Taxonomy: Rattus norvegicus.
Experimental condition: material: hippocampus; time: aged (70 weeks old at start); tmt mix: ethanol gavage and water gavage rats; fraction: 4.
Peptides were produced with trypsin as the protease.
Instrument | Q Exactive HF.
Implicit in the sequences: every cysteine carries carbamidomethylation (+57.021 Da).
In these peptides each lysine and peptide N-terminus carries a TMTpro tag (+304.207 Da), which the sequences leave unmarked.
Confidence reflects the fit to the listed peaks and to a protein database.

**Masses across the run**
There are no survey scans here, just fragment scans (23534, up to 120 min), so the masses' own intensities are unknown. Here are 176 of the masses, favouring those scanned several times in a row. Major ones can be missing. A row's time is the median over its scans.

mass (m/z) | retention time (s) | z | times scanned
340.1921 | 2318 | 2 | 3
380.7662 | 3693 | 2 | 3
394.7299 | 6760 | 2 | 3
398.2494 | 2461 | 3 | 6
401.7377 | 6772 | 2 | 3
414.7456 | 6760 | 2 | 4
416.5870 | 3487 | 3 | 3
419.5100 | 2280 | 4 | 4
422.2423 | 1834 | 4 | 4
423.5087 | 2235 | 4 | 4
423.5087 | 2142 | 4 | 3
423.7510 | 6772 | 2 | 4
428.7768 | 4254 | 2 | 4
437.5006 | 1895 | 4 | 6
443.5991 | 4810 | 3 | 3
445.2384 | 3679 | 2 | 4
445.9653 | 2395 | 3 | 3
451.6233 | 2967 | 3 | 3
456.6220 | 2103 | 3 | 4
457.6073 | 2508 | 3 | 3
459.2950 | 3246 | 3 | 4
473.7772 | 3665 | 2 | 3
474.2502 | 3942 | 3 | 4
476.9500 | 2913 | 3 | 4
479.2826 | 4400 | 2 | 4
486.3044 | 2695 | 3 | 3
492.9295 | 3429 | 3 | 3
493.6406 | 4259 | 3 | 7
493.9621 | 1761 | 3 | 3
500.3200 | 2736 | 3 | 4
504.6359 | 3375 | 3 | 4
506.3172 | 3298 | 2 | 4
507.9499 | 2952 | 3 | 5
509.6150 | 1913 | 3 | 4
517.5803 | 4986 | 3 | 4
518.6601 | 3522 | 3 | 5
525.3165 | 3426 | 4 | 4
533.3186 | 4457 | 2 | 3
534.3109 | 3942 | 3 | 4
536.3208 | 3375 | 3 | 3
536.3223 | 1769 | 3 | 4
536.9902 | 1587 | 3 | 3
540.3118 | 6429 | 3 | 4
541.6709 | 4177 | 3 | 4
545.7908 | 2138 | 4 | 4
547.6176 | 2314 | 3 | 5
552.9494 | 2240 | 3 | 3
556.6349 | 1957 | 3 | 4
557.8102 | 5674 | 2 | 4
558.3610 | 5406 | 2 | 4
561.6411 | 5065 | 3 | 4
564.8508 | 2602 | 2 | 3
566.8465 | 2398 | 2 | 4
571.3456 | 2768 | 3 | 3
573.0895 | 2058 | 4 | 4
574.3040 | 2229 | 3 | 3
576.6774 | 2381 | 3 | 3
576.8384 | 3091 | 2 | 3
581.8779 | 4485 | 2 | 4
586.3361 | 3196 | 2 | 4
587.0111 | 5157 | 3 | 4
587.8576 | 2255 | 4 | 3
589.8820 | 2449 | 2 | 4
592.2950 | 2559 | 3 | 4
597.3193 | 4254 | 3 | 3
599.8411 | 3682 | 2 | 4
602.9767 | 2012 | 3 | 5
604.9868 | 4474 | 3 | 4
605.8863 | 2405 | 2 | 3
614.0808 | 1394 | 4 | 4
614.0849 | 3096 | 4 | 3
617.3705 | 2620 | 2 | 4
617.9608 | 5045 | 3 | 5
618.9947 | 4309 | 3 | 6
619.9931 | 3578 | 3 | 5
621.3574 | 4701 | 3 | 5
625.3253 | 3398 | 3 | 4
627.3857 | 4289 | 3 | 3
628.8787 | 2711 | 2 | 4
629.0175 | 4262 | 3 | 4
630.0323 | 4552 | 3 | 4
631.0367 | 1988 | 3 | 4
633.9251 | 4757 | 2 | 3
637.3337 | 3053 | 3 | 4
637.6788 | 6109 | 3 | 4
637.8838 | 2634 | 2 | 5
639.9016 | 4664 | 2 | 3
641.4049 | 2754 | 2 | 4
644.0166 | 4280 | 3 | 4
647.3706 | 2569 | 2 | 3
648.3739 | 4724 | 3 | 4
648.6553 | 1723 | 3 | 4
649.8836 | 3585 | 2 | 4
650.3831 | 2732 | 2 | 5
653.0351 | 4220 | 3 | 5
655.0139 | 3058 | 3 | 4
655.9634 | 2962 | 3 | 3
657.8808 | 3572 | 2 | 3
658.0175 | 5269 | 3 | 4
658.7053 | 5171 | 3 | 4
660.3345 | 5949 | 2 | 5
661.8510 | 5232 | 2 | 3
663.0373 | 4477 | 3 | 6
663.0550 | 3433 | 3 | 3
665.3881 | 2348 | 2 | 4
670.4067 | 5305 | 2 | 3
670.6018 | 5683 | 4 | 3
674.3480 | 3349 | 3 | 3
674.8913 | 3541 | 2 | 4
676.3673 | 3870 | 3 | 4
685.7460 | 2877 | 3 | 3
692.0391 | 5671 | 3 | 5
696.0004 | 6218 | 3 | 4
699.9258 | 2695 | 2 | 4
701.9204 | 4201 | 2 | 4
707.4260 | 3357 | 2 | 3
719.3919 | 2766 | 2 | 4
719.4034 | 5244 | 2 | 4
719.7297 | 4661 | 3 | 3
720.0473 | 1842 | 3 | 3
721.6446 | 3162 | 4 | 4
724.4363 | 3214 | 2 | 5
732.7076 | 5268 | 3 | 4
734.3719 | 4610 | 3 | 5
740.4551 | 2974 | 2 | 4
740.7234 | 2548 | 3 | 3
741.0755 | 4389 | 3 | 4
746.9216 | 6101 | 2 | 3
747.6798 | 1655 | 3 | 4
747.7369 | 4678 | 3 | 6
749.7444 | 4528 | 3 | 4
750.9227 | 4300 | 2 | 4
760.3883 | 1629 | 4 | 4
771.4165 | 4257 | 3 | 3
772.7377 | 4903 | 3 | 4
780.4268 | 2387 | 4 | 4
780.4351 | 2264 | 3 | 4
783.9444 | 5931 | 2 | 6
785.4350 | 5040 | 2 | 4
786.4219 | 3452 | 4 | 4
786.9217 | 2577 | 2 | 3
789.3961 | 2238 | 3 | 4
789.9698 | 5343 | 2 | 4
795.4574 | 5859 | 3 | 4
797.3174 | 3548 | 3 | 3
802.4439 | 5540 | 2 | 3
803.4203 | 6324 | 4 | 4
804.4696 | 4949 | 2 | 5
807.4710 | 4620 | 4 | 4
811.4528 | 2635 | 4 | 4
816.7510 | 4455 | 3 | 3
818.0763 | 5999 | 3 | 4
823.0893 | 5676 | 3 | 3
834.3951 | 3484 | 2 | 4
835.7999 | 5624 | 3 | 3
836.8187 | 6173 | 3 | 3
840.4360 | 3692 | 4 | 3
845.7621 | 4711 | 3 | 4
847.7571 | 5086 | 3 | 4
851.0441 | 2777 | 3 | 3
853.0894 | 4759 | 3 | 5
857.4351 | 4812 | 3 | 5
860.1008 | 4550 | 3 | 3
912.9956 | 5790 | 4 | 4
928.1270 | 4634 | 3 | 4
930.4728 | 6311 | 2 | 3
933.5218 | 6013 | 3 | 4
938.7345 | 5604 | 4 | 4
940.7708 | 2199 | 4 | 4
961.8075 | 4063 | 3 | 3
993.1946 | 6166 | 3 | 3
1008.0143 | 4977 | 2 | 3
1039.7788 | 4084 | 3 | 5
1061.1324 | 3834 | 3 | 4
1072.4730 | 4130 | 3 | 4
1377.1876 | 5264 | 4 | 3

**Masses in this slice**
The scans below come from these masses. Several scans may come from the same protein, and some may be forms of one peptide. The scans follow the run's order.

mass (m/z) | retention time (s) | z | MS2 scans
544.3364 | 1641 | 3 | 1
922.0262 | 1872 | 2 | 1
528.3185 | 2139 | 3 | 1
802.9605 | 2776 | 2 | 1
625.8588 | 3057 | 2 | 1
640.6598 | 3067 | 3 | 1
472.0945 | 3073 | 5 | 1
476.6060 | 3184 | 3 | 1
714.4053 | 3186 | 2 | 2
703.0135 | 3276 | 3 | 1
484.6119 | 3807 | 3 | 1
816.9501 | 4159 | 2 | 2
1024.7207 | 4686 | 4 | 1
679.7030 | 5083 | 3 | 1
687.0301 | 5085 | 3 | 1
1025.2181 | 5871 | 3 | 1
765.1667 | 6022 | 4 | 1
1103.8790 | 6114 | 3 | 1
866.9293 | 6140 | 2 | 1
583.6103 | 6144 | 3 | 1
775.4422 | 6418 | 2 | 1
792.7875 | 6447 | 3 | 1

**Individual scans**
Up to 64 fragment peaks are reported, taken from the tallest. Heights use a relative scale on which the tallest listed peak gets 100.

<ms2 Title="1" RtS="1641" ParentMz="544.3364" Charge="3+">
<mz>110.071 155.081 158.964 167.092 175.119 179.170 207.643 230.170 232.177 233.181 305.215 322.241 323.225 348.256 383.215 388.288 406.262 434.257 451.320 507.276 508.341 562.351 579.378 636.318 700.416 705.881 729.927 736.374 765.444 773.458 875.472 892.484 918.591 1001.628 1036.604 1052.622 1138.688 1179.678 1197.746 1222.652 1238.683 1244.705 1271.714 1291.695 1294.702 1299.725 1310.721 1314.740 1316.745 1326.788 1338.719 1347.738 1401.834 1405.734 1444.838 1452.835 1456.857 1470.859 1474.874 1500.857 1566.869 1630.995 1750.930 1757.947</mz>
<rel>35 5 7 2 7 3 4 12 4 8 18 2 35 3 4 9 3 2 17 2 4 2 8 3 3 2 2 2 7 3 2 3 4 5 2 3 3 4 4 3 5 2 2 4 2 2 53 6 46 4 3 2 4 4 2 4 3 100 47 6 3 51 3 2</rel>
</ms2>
Annotation:
precursor 1630.995
intact tag 305.215
y1 451.320
y3 579.378
y5 765.444
y2 508.341
y6 1197.746
b4 1052.622
a1 406.262
b1 434.257
y3-NH3 562.351
Candidates, best first: {"EKGEAGK": "fairly high, 90%"}
From: Rab3 GTPase-activating protein catalytic subunit (Fragments) (Rab3gap1, P69735)

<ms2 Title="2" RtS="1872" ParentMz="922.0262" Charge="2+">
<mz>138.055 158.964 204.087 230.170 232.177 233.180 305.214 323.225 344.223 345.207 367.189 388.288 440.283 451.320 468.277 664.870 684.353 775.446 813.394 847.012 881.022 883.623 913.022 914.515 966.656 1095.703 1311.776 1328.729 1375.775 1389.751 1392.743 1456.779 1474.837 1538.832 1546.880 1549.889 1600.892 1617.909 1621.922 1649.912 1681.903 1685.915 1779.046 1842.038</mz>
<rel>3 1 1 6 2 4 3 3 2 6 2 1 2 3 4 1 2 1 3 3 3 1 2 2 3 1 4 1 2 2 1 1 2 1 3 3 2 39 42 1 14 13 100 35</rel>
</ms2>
Annotation:
b1 468.277
y6-CH4SO 1311.776
y1 451.320
intact tag 305.214
y3-CH4SO 966.656
b4 813.394
a1 440.283
precursor-H2O(2+) 913.022
y6 1375.775
b3 684.353
y4-CH4SO 1095.703
b6 1392.743
b6-CH4SO 1328.729
y2 883.623
Candidates, best first: {"YSEEM[Oxidation]KK": "fairly high, 90%"}
From: RCG49429 (rCG_49429, A6J305)

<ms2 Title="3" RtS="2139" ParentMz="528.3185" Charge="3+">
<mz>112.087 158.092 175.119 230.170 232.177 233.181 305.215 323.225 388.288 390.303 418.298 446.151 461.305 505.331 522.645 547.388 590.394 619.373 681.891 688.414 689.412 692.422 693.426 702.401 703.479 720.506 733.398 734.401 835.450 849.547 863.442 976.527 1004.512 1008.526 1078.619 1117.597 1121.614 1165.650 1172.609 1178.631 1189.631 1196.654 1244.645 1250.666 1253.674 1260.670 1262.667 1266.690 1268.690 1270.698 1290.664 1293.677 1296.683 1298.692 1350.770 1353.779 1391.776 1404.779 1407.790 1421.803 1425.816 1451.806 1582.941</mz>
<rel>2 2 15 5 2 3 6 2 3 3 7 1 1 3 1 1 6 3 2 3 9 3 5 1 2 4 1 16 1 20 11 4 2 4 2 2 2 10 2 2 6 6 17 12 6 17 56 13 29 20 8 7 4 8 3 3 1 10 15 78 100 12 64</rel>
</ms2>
Annotation:
precursor 1582.941
y4 849.547
b4 734.401
y1 175.119
b5 863.442
y7 1165.650
b1 418.298
intact tag 305.215
y2-NH3 590.394
y3 720.506
b6 976.527
a1 390.303
b2 505.331
b3 619.373
y6 1078.619
y3-NH3 703.479
immonium R-NH3 112.087
y1-NH3 158.092
a5 835.450
precursor-NH3(3+) 522.645
Candidates, best first: {"LSNDEIKR": "high, 99%"}
From: Disheveled-associated activator of morphogenesis 1 (Daam1, A0A8I6GM04)

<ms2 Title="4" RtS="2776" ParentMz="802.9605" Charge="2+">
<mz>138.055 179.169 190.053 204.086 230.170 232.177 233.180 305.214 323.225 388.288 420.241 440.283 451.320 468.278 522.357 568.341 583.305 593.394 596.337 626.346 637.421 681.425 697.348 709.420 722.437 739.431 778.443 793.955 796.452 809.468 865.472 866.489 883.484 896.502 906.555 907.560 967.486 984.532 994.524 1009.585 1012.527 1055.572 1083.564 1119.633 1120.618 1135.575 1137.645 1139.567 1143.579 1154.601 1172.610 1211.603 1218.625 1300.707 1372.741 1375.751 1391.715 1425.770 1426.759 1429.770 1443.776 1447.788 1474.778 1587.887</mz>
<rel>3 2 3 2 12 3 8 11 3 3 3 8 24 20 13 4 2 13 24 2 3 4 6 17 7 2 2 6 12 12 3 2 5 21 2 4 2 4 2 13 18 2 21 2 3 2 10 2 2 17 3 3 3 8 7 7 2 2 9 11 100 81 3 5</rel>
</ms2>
Annotation:
y1 451.320
b2 596.337
y6 896.502
b7 1083.564
b1 468.278
b6 1012.527
b8 1154.601
b3 709.420
y3 593.394
y2 522.357
y7 1009.585
b4 796.452
y5 809.468
intact tag 305.214
y8 1137.645
a1 440.283
y4 722.437
precursor-H2O(2+) 793.955
b5 883.484
a3 681.425
a6 984.532
a2 568.341
y8-NH3 1120.618
b5-H2O 865.472
b6-H2O 994.524
a7 1055.572
y8-H2O 1119.633
b4-H2O 778.443
Candidates, best first: {"YQLSSEAAK": "high, 99%"}
From: Vacuolar protein sorting-associated protein 45 (Vps45, O08700)

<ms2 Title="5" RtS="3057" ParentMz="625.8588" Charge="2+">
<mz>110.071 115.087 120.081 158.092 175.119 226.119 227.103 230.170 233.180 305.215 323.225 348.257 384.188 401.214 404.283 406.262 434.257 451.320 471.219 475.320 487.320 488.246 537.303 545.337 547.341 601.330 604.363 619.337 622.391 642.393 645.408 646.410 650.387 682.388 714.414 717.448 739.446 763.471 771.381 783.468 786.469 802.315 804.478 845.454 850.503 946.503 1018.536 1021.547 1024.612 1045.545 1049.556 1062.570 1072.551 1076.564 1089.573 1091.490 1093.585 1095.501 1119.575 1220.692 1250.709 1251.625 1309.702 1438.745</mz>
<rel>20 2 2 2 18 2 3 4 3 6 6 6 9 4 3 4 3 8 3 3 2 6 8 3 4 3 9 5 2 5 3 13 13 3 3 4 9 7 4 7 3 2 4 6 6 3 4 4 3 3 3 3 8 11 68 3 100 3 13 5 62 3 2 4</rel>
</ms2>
Annotation:
precursor 1250.709
y1 175.119
b3 650.387
y3-NH3 384.188
b2 537.303
b4 763.471
b5 850.503
intact tag 305.215
y4 488.246
y7 845.454
b1 406.262
y3 401.214
y4-NH3 471.219
y5 601.330
y6 714.414
a3 622.391
y1-NH3 158.092
Candidates, best first: {"TMIISPER": "high, 99%"}
From: Splicing factor 3B subunit 1 (Sf3b1, G3V7T6)
Likely also present: VAELSATQCCK/3 at m/z 625.67, with y1 451.320, b2 475.320, b3 604.363, b4 717.448, y3 771.381, b5 804.478

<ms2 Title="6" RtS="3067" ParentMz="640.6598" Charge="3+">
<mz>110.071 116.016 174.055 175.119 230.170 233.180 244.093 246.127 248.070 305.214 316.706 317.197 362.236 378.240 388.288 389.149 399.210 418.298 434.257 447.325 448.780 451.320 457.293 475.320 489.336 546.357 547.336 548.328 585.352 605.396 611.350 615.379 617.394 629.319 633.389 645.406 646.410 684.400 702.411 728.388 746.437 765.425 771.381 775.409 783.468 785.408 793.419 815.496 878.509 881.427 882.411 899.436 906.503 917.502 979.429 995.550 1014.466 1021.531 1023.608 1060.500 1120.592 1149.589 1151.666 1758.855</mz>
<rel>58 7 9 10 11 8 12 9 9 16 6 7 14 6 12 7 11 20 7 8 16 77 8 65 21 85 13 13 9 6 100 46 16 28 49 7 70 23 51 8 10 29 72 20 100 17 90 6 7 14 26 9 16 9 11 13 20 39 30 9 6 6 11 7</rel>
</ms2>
Annotation:
y2 611.350
b5 793.419
b3 546.357
y1 451.320
y3 771.381
b2 475.320
b4 633.389
b4-H2O 615.379
b7 1021.531
a5 765.425
y4-NH3 882.411
b5-H2O 775.409
y5 1014.466
intact tag 305.214
b6 906.503
b1 362.236
y4-H2O 881.427
int DQ 244.093
y4 899.436
int SC 248.070
a2 447.325
a6 878.509
int CID 389.149
b8 1149.589
a4 605.396
Candidates, best first: {"GIASCIDQCCK": "high, 99%"}
From: Sorting nexin 7 (Snx7, F7EXP7)

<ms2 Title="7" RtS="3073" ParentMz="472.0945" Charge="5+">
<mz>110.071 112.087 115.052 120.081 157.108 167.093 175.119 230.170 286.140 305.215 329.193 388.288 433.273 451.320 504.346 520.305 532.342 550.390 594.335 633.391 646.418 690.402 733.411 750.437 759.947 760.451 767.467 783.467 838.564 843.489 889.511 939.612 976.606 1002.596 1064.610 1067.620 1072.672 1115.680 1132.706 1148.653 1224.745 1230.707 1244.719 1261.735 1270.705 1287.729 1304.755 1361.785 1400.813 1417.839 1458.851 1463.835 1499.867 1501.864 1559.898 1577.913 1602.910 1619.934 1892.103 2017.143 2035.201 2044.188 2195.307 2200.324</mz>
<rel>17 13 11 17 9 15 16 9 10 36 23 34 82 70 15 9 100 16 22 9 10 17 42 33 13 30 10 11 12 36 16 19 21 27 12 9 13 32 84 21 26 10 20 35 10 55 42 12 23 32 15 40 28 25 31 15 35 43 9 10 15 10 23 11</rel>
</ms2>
Annotation:
y10 1132.706
y12-NH3 1287.729
y15 1619.934
y12 1304.755
y7-NH3 733.411
intact tag 305.215
y15-NH3 1602.910
y7 750.437
y10-NH3 1115.680
y13 1417.839
y9-NH3 1002.596
b6 1224.745
y14-NH3 1501.864
y13-NH3 1400.813
y3 329.193
b3 939.612
y8-NH3 889.511
y1 175.119
immonium R-NH3 112.087
y14(2+) 759.947
b2 838.564
int LGD 286.140
y11-NH3 1230.707
y1-H2O 157.108
Candidates, best first: {"KTTLGDLLRPPARPGR": "high, 99%"}
From: Capping protein regulator and myosin 1 linker 2 (Carmil2, A0A8I6AF10)

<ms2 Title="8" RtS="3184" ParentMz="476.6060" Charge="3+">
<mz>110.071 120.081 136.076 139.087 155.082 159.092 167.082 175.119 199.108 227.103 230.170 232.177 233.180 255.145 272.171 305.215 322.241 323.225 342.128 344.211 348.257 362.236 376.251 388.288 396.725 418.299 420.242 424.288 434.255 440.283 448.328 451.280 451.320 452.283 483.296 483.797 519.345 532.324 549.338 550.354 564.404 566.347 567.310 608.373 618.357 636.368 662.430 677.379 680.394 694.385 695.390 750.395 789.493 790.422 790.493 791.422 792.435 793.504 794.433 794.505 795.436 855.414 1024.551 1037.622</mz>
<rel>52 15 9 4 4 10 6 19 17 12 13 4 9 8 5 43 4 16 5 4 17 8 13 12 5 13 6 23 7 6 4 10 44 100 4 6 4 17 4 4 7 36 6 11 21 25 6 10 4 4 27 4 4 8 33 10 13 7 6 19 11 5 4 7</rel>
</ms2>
Annotation:
b1 452.283
y1 451.320
intact tag 305.215
y2 566.347
y3 695.390
b3 636.368
a1 424.288
b3-H2O 618.357
immonium F 120.081
y4 792.435
a3 608.373
y3-H2O 677.379
y4(2+) 396.725
int PED 342.128
b2 549.338
Candidates, best first: {"FPSPEDK": "high, 99%"}
From: Rab3 GTPase-activating protein catalytic subunit (Fragments) (Rab3gap1, P69735)

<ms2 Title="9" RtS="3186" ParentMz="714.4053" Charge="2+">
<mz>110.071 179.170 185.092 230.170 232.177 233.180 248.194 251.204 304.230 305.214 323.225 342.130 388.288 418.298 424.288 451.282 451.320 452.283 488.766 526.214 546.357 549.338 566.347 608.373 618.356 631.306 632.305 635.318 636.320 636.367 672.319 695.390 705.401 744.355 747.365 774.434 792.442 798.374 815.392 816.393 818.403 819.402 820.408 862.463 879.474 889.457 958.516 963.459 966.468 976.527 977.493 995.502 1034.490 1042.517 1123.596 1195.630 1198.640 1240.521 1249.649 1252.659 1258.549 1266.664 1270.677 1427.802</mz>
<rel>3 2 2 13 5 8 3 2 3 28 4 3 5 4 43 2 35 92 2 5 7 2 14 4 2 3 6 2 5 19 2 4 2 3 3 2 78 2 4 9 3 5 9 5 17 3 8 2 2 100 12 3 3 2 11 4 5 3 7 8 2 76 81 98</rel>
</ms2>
The same neutral mass as scan 8, at another charge and at about the same time. Recurring here: scan 8's b1, b2, b3, y1, y2, y3 and y4.
Annotation:
y6 976.527
precursor 1427.802
b1 452.283
y4 792.442
a1 424.288
y1 451.320
intact tag 305.214
b3 636.367
y5 879.474
y2 566.347
b6 977.493
y6-H2O 958.516
b5 862.463
int PSPED 526.214
a3 608.373
y3 695.390
int PED 342.130
b2 549.338
precursor-H2O(2+) 705.401
b3-H2O 618.356
y6(2+) 488.766
y4-H2O 774.434
int PS 185.092
Candidates, best first: {"FPSPEDK": "high, 99%"}
From: Rab3 GTPase-activating protein catalytic subunit (Fragments) (Rab3gap1, P69735)

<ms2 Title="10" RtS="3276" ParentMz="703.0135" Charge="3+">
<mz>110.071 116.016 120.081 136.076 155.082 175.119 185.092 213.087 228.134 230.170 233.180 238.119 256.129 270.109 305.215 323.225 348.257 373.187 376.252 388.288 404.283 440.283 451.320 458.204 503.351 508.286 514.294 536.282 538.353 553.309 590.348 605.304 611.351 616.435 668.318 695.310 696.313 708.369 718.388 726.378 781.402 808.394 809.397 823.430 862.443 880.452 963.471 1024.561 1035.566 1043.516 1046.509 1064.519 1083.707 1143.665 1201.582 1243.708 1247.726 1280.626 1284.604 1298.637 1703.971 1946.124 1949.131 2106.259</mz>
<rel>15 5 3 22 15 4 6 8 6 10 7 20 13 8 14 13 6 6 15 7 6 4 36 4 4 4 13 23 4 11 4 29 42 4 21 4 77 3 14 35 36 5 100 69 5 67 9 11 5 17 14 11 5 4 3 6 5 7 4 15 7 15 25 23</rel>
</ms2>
Annotation:
b4 809.397
b3 696.313
y4 823.430
y5 880.452
y2 611.351
a4 781.402
y1 451.320
y3 726.378
b2 536.282
immonium Y 136.076
a3 668.318
int PGT-H2O 238.119
y6 1043.516
int PG 155.082
b1 376.252
y9 1298.637
intact tag 305.215
b7-H2O 1046.509
int PGT 256.129
b7 1064.519
b6 963.471
int GPD 270.109
int PD 213.087
y9-H2O 1280.626
a1 348.257
int PD-CO 185.092
y5-H2O 862.443
a2 508.286
b9 1284.604
y3-H2O 708.369
y8 1201.582
Candidates, best first: {"ACCLPGTYGPDCK": "high, 99%"}
From: Protein disulfide isomerase Creld2 (Creld2, Q4G063)

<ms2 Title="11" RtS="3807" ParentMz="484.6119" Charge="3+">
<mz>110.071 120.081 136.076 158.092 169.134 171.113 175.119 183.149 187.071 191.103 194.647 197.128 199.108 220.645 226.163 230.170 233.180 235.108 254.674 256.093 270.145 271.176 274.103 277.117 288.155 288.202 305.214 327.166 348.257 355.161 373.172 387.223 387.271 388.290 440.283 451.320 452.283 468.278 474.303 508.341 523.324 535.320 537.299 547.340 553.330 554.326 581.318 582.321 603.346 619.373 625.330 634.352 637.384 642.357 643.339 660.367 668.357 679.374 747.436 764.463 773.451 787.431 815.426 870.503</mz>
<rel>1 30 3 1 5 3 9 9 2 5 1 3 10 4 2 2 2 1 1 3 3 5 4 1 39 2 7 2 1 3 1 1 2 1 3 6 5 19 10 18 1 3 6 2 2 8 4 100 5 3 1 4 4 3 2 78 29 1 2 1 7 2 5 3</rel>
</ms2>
Annotation:
b2 582.321
y6 660.367
b1 468.278
y4 474.303
y1 175.119
a2 554.326
intact tag 305.214
y7 773.451
y2-NH3 271.176
y5 603.346
int GES 274.103
a1 440.283
immonium Y 136.076
int IG 171.113
y6-H2O 642.357
int GES-H2O 256.093
y8 870.503
y6-NH3 643.339
int GE 187.071
y2 288.202
y3 387.271
y1-NH3 158.092
b3 679.374
int GESV 373.172
Candidates, best first: {"YNPIGESVLR": "high, 99%"}
From: AMP deaminase 2 (Ampd2, Q02356)

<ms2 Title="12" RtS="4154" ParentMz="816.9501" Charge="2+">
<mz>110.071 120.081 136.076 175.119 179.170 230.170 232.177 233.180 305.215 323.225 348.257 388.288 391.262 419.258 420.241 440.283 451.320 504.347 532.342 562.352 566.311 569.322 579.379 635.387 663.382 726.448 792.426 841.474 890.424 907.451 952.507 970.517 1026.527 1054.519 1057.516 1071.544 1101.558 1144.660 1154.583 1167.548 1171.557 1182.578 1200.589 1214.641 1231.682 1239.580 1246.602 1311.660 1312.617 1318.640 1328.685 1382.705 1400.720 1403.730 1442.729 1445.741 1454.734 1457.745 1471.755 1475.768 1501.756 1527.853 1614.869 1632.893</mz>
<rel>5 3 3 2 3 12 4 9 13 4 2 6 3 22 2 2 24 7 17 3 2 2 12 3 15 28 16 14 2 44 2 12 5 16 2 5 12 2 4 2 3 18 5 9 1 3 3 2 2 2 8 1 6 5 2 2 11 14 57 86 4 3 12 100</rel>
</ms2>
Annotation:
precursor 1632.893
b5 907.451
y3 726.448
y1 451.320
b1 419.258
b7 1182.578
b2 532.342
b6 1054.519
b4 792.426
b3 663.382
y4 841.474
intact tag 305.215
y2 579.379
y5 970.517
y6 1101.558
y7 1214.641
a2 504.347
a6 1026.527
a7 1154.583
y2-NH3 562.352
immonium F 120.081
a3 635.387
a1 391.262
y5-H2O 952.507
b5-NH3 890.424
Candidates, best first: {"NLMEDFQK": "high, 99%"}
From: Vacuolar protein sorting-associated protein 45 (Vps45, O08700)

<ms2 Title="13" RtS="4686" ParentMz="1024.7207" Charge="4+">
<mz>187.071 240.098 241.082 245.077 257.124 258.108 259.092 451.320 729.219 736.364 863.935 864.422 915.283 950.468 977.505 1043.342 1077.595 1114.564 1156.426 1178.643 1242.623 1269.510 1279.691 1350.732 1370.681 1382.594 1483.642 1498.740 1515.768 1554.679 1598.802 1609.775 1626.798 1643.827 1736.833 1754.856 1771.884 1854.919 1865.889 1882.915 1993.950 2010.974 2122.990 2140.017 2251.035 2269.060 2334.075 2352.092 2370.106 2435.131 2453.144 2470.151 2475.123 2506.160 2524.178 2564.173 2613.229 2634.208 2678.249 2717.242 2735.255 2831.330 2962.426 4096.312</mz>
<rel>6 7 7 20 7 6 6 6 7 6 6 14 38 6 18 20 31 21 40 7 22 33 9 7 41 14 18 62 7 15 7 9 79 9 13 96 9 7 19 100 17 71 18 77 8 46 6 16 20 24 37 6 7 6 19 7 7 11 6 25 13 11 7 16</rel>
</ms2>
Annotation:
b13 1882.915
b12 1754.856
b11 1626.798
b15 2140.017
b14 2010.974
b10 1498.740
b16 2269.060
b9 1370.681
y10 1156.426
y8 915.283
b18-H2O 2453.144
y11 1269.510
b8 1242.623
b7 1114.564
b17 2370.106
y9 1043.342
y2-H2O 245.077
b19-H2O 2524.178
b13-NH3 1865.889
b15-NH3 2122.990
b6 977.505
y13 1483.642
b14-NH3 1993.950
b17-H2O 2352.092
y14 1554.679
y12 1382.594
b5 864.422
b12-H2O 1736.833
b11-NH3 1609.775
b16-H2O 2251.035
a13 1854.919
int EQ-H2O 240.098
int EE-H2O 241.082
int QQ 257.124
a11 1598.802
y6 729.219
b20 2613.229
int EE 259.092
int EQ 258.108
b4 736.364
int GE 187.071
Candidates, best first: {"AACEQLHQQQQQQQEETTAATLLLQGEEEGEED + a sodium ion in place of a proton (+21.982 Da) (site open)": "fairly high, 90%"}
From: RCG49429 (rCG_49429, A6J305)

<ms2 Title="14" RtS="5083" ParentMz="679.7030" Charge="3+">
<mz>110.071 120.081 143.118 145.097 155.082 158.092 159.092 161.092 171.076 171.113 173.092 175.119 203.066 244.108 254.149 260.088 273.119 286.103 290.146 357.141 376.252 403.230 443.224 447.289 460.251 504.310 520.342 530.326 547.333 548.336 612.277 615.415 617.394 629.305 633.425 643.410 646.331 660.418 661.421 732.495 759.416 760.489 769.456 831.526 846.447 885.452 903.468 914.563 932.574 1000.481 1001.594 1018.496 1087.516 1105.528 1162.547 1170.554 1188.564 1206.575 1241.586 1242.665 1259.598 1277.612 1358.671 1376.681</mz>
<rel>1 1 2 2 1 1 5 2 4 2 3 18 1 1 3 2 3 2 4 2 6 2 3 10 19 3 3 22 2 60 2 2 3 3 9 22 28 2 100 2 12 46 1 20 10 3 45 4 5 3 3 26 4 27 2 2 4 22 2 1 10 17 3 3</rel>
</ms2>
Annotation:
b4 661.421
b3 548.336
b5 760.489
y8 903.468
y5 646.331
y10 1105.528
y9 1018.496
b4-H2O 643.410
b3-H2O 530.326
y11 1206.575
b6 831.526
y4 460.251
y1 175.119
y12 1277.612
y6 759.416
b2 447.289
y12-H2O 1259.598
y7 846.447
a4 633.425
b1 376.252
b7 932.574
immonium W 159.092
y2 290.146
y10-H2O 1087.516
y11-H2O 1188.564
b7-H2O 914.563
int AT 173.092
b8-H2O 1001.594
y5-NH3 629.305
y4-NH3 443.224
a3 520.342
y8-H2O 885.452
y2-NH3 273.119
y9-H2O 1000.481
y13-H2O 1358.671
y13 1376.681
int VA 171.113
int SDG 260.088
int AT-CO 145.097
int VA-CO 143.118
y3 403.230
a5 732.495
int AT-H2O 155.082
y1-NH3 158.092
int WG 244.108
int SD 203.066
Candidates, best first: {"AATIVATSDGSLWGLDR": "high, 99%"}
From: cAMP-dependent protein kinase type II-alpha regulatory subunit (Prkar2a, P12368)

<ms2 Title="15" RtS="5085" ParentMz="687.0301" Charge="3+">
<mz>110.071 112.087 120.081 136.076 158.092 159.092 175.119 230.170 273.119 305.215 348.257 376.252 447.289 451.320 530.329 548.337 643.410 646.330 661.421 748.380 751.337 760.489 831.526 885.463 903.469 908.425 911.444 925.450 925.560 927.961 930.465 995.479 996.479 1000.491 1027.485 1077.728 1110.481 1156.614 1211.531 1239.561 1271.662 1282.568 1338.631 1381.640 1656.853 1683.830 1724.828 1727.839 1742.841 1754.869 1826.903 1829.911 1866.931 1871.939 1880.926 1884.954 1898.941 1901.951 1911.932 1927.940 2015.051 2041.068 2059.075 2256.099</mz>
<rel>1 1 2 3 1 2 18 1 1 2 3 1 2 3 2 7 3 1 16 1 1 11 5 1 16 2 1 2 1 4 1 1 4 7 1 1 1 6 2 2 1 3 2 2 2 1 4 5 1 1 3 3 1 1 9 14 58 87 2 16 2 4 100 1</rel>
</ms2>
Against scan 14, this peptide measures about 21.98 Da heavier. The peaks in common include that scan's b2, b3, b4, b5, b6, y1, y5 and y8.
Annotation:
precursor 2059.075
y1 175.119
y8 903.469
b4 661.421
b16 1884.954
b5 760.489
b3 548.337
b9 1156.614
b6 831.526
a1 348.257
y12-NH3 1282.568
b4-H2O 643.410
b14 1656.853
immonium W 159.092
y13-NH3 1381.640
b2 447.289
intact tag 305.215
b3-H2O 530.329
y11-NH3 1211.531
y16 1683.830
b1 376.252
y10-NH3 1110.481
y5 646.330
immonium R-NH3 112.087
y2-NH3 273.119
y1-NH3 158.092
y8-H2O 885.463
Candidates, best first: {"AATIVATSDGSLWGLDR, carrying a sodium ion in place of a proton (+21.982 Da) at an undetermined site": "fairly high, 90%"}
From: cAMP-dependent protein kinase type II-alpha regulatory subunit (Prkar2a, P12368)

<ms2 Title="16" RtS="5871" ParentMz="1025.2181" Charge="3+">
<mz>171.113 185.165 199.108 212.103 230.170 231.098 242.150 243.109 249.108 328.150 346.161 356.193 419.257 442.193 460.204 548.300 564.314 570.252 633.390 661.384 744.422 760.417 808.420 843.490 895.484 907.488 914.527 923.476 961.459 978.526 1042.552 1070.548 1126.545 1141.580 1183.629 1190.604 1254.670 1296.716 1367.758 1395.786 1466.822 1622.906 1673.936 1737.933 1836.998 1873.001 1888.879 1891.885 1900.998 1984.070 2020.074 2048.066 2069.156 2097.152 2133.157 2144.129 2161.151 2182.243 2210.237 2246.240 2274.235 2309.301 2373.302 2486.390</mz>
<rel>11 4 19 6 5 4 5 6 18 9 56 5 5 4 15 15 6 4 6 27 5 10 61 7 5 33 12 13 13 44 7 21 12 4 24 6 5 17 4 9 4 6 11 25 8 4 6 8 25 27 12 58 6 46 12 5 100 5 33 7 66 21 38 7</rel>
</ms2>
Annotation:
b13 2161.151
b14 2274.235
b4 808.420
b12 2048.066
y3 346.161
b13-CH4SO 2097.152
b6 978.526
b15 2373.302
b14-CH4SO 2210.237
b5 907.488
b12-CH4SO 1984.070
b3 661.384
b10 1737.933
b11 1900.998
b15-CH4SO 2309.301
int PDKDYF 1070.548
int PT 199.108
y2 249.108
y4 460.204
b2 548.300
int PDKDY 923.476
b6-CH4SO 914.527
a12 2020.074
a13 2133.157
b10-CH4SO 1673.936
int VA 171.113
int PDKD 760.417
y3-H2O 328.150
b11-CH4SO 1836.998
a14 2246.240
b5-CH4SO 843.490
b16 2486.390
int QN 243.109
b9 1622.906
b8 1190.604
a3 633.390
int NP 212.103
b4-CH4SO 744.422
y19-H2O(2+) 1254.670
y8-H2O 895.484
b13-NH3 2144.129
b1 419.257
int IQN 356.193
int IQ 242.150
y2-H2O 231.098
y4-H2O 442.193
y5-H2O 570.252
a11 1873.001
Candidates, best first: {"NEIM[Oxidation]VAPDKDYFLIVIQNPTE": "high, 99%"}
From: Dynein light chain roadblock-type 1 (Dynlrb1, P62628)

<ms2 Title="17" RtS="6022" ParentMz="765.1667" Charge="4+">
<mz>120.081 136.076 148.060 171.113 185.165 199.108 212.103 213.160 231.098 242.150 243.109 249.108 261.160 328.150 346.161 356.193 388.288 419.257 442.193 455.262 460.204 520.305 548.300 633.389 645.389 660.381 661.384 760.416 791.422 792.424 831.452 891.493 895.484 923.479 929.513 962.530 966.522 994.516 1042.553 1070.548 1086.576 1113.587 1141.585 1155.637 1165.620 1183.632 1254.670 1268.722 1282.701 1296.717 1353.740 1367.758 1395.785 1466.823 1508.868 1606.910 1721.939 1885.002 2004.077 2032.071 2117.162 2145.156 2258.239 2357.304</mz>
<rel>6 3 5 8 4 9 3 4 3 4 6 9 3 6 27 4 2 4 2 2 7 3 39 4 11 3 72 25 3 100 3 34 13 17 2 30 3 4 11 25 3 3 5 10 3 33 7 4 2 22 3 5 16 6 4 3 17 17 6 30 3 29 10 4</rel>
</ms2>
Against scan 16, this peptide measures about 15.99 Da lighter. Shared peaks include that scan's b1, b2, b3, y2, y3 and y4. Shifted by that mass: scan 16's b4 to 792.424, b5 to 891.493, b6 to 962.530, b9 to 1606.910, b10 to 1721.939.
Annotation:
b4 792.424
b3 661.384
b2 548.300
b5 891.493
b12 2032.071
b6 962.530
b13 2145.156
y3 346.161
int PDKD 760.416
int PDKDYF 1070.548
b11 1885.002
b10 1721.939
int PDKDY 923.479
y8-H2O 895.484
int PDK 645.389
b7-NH3 1042.553
b14 2258.239
y10-H2O 1155.637
int PT 199.108
y2 249.108
int VA 171.113
y4 460.204
a12 2004.077
immonium F 120.081
int QN 243.109
y3-H2O 328.150
y1 148.060
b1 419.257
int IV-CO 185.165
int IQ 242.150
int IV 213.160
b15 2357.304
a3 633.389
int IQN 356.193
b9 1606.910
immonium Y 136.076
int NP 212.103
a2 520.305
a13 2117.162
int FL 261.160
y2-H2O 231.098
int VIQN 455.262
y4-H2O 442.193
Candidates, best first: {"NEIMVAPDKDYFLIVIQNPTE": "high, 99%"}
From: Dynein light chain roadblock-type 1 (Dynlrb1, P62628)

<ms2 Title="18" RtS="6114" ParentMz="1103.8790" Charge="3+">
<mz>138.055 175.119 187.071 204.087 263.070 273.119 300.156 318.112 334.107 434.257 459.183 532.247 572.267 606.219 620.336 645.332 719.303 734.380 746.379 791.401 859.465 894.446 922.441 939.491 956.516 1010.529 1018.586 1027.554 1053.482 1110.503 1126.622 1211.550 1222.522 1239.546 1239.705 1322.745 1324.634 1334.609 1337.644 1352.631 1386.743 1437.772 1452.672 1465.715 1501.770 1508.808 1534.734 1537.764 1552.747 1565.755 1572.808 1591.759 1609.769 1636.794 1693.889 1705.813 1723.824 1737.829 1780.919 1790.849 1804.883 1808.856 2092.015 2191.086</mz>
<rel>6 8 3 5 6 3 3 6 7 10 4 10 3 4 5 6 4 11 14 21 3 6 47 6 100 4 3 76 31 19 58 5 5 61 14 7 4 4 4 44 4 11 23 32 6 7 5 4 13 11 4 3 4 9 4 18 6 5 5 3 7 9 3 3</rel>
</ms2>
Annotation:
y8 956.516
y9 1027.554
b8 1239.546
y10 1126.622
b5 922.441
b9 1352.631
b10 1465.715
b6 1053.482
b4 791.401
b7 1110.503
y6 746.379
y11 1239.705
b11 1552.747
y13-CH4SO 1437.772
b3 734.380
y4 532.247
b1 434.257
b14 1808.856
y1 175.119
y14-CH4SO 1508.808
y12-CH4SO 1322.745
int ADM[Oxidation] 334.107
y8-NH3 939.491
y13 1501.770
a5 894.446
y5 645.332
int MGE 318.112
int DM[Oxidation] 263.070
a8 1211.550
b13 1737.829
b11-H2O 1534.734
b2 620.336
y17-CH4SO 1780.919
b8-NH3 1222.522
y9-NH3 1010.529
y14 1572.808
y16-CH4SO 1693.889
y12 1386.743
b12 1609.769
b9-H2O 1334.609
a9 1324.634
y7 859.465
b12-H2O 1591.759
int GE 187.071
int SGQ 273.119
int GEL 300.156
b14-H2O 1790.849
Candidates, best first: {"EWNGMMGELLSGQADM[Oxidation]IVAPLTINNER": "high, 99%"}
From: Glutamate receptor ionotropic, NMDA 1 (Grin1, P35439)

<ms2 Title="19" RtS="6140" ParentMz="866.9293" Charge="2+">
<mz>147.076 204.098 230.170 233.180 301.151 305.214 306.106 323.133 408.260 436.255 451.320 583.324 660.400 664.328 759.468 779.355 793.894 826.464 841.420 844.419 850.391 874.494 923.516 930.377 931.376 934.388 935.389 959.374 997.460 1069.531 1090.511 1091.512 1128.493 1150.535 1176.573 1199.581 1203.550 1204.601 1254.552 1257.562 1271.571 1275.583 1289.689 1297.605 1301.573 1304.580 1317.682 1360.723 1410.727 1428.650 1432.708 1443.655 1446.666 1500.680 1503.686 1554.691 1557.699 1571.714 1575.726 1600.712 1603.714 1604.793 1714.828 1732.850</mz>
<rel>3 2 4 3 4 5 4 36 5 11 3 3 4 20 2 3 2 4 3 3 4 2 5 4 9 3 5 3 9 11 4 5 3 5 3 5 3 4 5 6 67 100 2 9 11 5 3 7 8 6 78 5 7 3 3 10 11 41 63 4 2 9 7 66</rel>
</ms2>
Annotation: no assignments
Candidates, best first: no confident match

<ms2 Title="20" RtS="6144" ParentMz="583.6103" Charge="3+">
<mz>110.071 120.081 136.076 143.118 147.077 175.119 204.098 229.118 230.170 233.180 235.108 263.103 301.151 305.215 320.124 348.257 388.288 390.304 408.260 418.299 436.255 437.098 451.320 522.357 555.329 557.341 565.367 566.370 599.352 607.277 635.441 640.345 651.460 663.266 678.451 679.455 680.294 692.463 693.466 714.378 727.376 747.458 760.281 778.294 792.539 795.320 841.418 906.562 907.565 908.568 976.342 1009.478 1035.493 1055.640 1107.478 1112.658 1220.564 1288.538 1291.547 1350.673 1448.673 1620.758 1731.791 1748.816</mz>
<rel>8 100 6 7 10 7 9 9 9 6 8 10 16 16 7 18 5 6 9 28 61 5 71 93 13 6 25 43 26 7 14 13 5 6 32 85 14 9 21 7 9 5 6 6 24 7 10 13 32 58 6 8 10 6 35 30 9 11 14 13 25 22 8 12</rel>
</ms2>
Annotation:
immonium F 120.081
b1 436.255
b10 1448.673
intact tag 305.215
y3 301.151
y6 680.294
a2 555.329
b3 640.345
precursor 1748.816
b5 841.418
y1 147.077
a1 408.260
b4 727.376
y2 204.098
y7 795.320
y6-NH3 663.266
y7-NH3 778.294
y4-NH3 437.098
Candidates, best first: {"MFGSNLDLLDPGQ and a calcium ion in place of two protons (+37.947 Da), position not fixed by the fragments": "fairly high, 90%"}
From: cAMP-dependent protein kinase type II-alpha regulatory subunit (Prkar2a, P12368)

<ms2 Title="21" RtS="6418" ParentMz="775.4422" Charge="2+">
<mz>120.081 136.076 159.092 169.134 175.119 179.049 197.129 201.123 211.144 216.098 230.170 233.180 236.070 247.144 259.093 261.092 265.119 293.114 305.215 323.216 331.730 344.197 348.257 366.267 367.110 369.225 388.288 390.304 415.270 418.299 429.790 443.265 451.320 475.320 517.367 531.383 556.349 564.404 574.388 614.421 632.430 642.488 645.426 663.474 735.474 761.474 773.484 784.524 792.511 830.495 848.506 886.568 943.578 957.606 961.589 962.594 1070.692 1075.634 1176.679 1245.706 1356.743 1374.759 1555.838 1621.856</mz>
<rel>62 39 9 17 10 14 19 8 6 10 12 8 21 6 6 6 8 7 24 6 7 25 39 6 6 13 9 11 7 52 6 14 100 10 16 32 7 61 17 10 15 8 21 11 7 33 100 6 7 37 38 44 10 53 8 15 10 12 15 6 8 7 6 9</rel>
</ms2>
Annotation:
b4 773.484
b6 957.606
b1 418.299
b5 886.568
intact tag 305.215
b3 645.426
y2 236.070
b2 517.367
y1 179.049
a1 390.304
b7 1070.692
y3 367.110
Candidates, best first: {"IVQQIAILMGC": "high, 99%"}
From: Splicing factor 3B subunit 1 (Sf3b1, G3V7T6)

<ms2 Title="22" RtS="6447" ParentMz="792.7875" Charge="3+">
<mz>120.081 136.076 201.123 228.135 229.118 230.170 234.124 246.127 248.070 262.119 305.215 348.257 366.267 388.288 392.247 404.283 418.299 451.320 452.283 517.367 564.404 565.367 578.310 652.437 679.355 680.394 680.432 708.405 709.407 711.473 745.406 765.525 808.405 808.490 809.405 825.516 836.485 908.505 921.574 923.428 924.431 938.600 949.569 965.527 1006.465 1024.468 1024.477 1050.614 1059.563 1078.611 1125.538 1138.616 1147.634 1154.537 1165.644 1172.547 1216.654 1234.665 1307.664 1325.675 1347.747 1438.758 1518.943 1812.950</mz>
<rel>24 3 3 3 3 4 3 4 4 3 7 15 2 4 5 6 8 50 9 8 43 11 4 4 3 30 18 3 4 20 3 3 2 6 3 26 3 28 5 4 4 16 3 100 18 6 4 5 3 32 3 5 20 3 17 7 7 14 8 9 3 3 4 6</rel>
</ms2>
Annotation:
b6 965.527
y1 451.320
y2 564.404
b7 1078.611
b3 680.394
b5 908.505
y4 825.516
immonium F 120.081
y3 711.473
b8-H2O 1147.634
b8 1165.644
y5 938.600
b2 565.367
b9 1325.675
b1 452.283
b9-H2O 1307.664
intact tag 305.215
b13 1812.950
y4-NH3 808.490
y5-NH3 921.574
a7 1050.614
int SC 248.070
b10 1438.758
int LN 228.135
int NF 262.119
int ID 229.118
int LS 201.123
int NF-CO 234.124
Candidates, best first: {"FIDLDGLSCILNFLK": "high, 99%"}
From: Disheveled-associated activator of morphogenesis 1 (Daam1, A0A8I6GM04)

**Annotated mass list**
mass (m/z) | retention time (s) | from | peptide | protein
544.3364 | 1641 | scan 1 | EKGEAGK | Rab3gap1
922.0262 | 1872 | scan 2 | YSEEM[Oxidation]KK | RCG49429 (A6J305)
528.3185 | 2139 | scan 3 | LSNDEIKR | Daam1
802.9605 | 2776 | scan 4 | YQLSSEAAK | Vps45
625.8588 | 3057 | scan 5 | TMIISPER | Sf3b1
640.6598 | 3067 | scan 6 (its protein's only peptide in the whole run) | GIASCIDQCCK | Snx7 (rests on one peptide)
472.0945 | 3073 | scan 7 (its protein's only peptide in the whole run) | KTTLGDLLRPPARPGR | Carmil2 (rests on one peptide)
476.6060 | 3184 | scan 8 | FPSPEDK | Rab3gap1
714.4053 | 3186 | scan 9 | FPSPEDK | Rab3gap1
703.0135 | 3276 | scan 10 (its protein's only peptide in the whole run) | ACCLPGTYGPDCK | Creld2 (rests on one peptide)
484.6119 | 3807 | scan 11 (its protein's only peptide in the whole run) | YNPIGESVLR | Ampd2 (rests on one peptide)
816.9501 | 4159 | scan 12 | NLMEDFQK | Vps45
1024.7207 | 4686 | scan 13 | AACEQLHQQQQQQQEETTAATLLLQGEEEGEED with a sodium ion in place of a proton (+21.982 Da); the site is not settled | RCG49429 (A6J305)
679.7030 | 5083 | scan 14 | AATIVATSDGSLWGLDR | Prkar2a
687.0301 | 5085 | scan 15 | AATIVATSDGSLWGLDR, carrying a sodium ion in place of a proton (+21.982 Da) at an undetermined site | Prkar2a
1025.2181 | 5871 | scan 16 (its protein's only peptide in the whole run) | NEIM[Oxidation]VAPDKDYFLIVIQNPTE | Dynlrb1 (rests on one peptide)
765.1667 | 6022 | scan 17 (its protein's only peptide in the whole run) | NEIMVAPDKDYFLIVIQNPTE | Dynlrb1 (rests on one peptide)
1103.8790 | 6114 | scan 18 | EWNGMMGELLSGQADM[Oxidation]IVAPLTINNER | Grin1
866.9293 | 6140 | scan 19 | unknown | -
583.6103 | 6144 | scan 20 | MFGSNLDLLDPGQ and a calcium ion in place of two protons (+37.947 Da), position not fixed by the fragments | Prkar2a
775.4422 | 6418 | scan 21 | IVQQIAILMGC | Sf3b1
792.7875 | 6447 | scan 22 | FIDLDGLSCILNFLK | Daam1

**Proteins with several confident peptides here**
- Scans 1, 8 and 9: 2 peptides of Rab3 GTPase-activating protein catalytic subunit (Fragments) (Rab3gap1, P69735). These scans cover residues 361-367 and 615-621 of its 775 residues.
- Scans 2 and 13: 2 peptides of RCG49429 (rCG_49429, A6J305). These scans cover residues 171-177 and 187-219 of its 219 residues.
- Scans 3 and 22: 2 peptides of Disheveled-associated activator of morphogenesis 1 (Daam1, A0A8I6GM04). These scans cover residues 152-166 and 705-712 of its 1078 residues.
- Scans 4 and 12: 2 peptides of Vacuolar protein sorting-associated protein 45 (Vps45, O08700). These scans cover residues 177-185 and 289-296 of its 570 residues.
- Scans 5 and 21: 2 peptides of Splicing factor 3B subunit 1 (Sf3b1, G3V7T6). These scans cover residues 125-132 and 667-677 of its 1304 residues.
- Scans 14, 15 and 20: 2 peptides of cAMP-dependent protein kinase type II-alpha regulatory subunit (Prkar2a, P12368). These scans cover residues 215-231 and 389-401 of its 401 residues.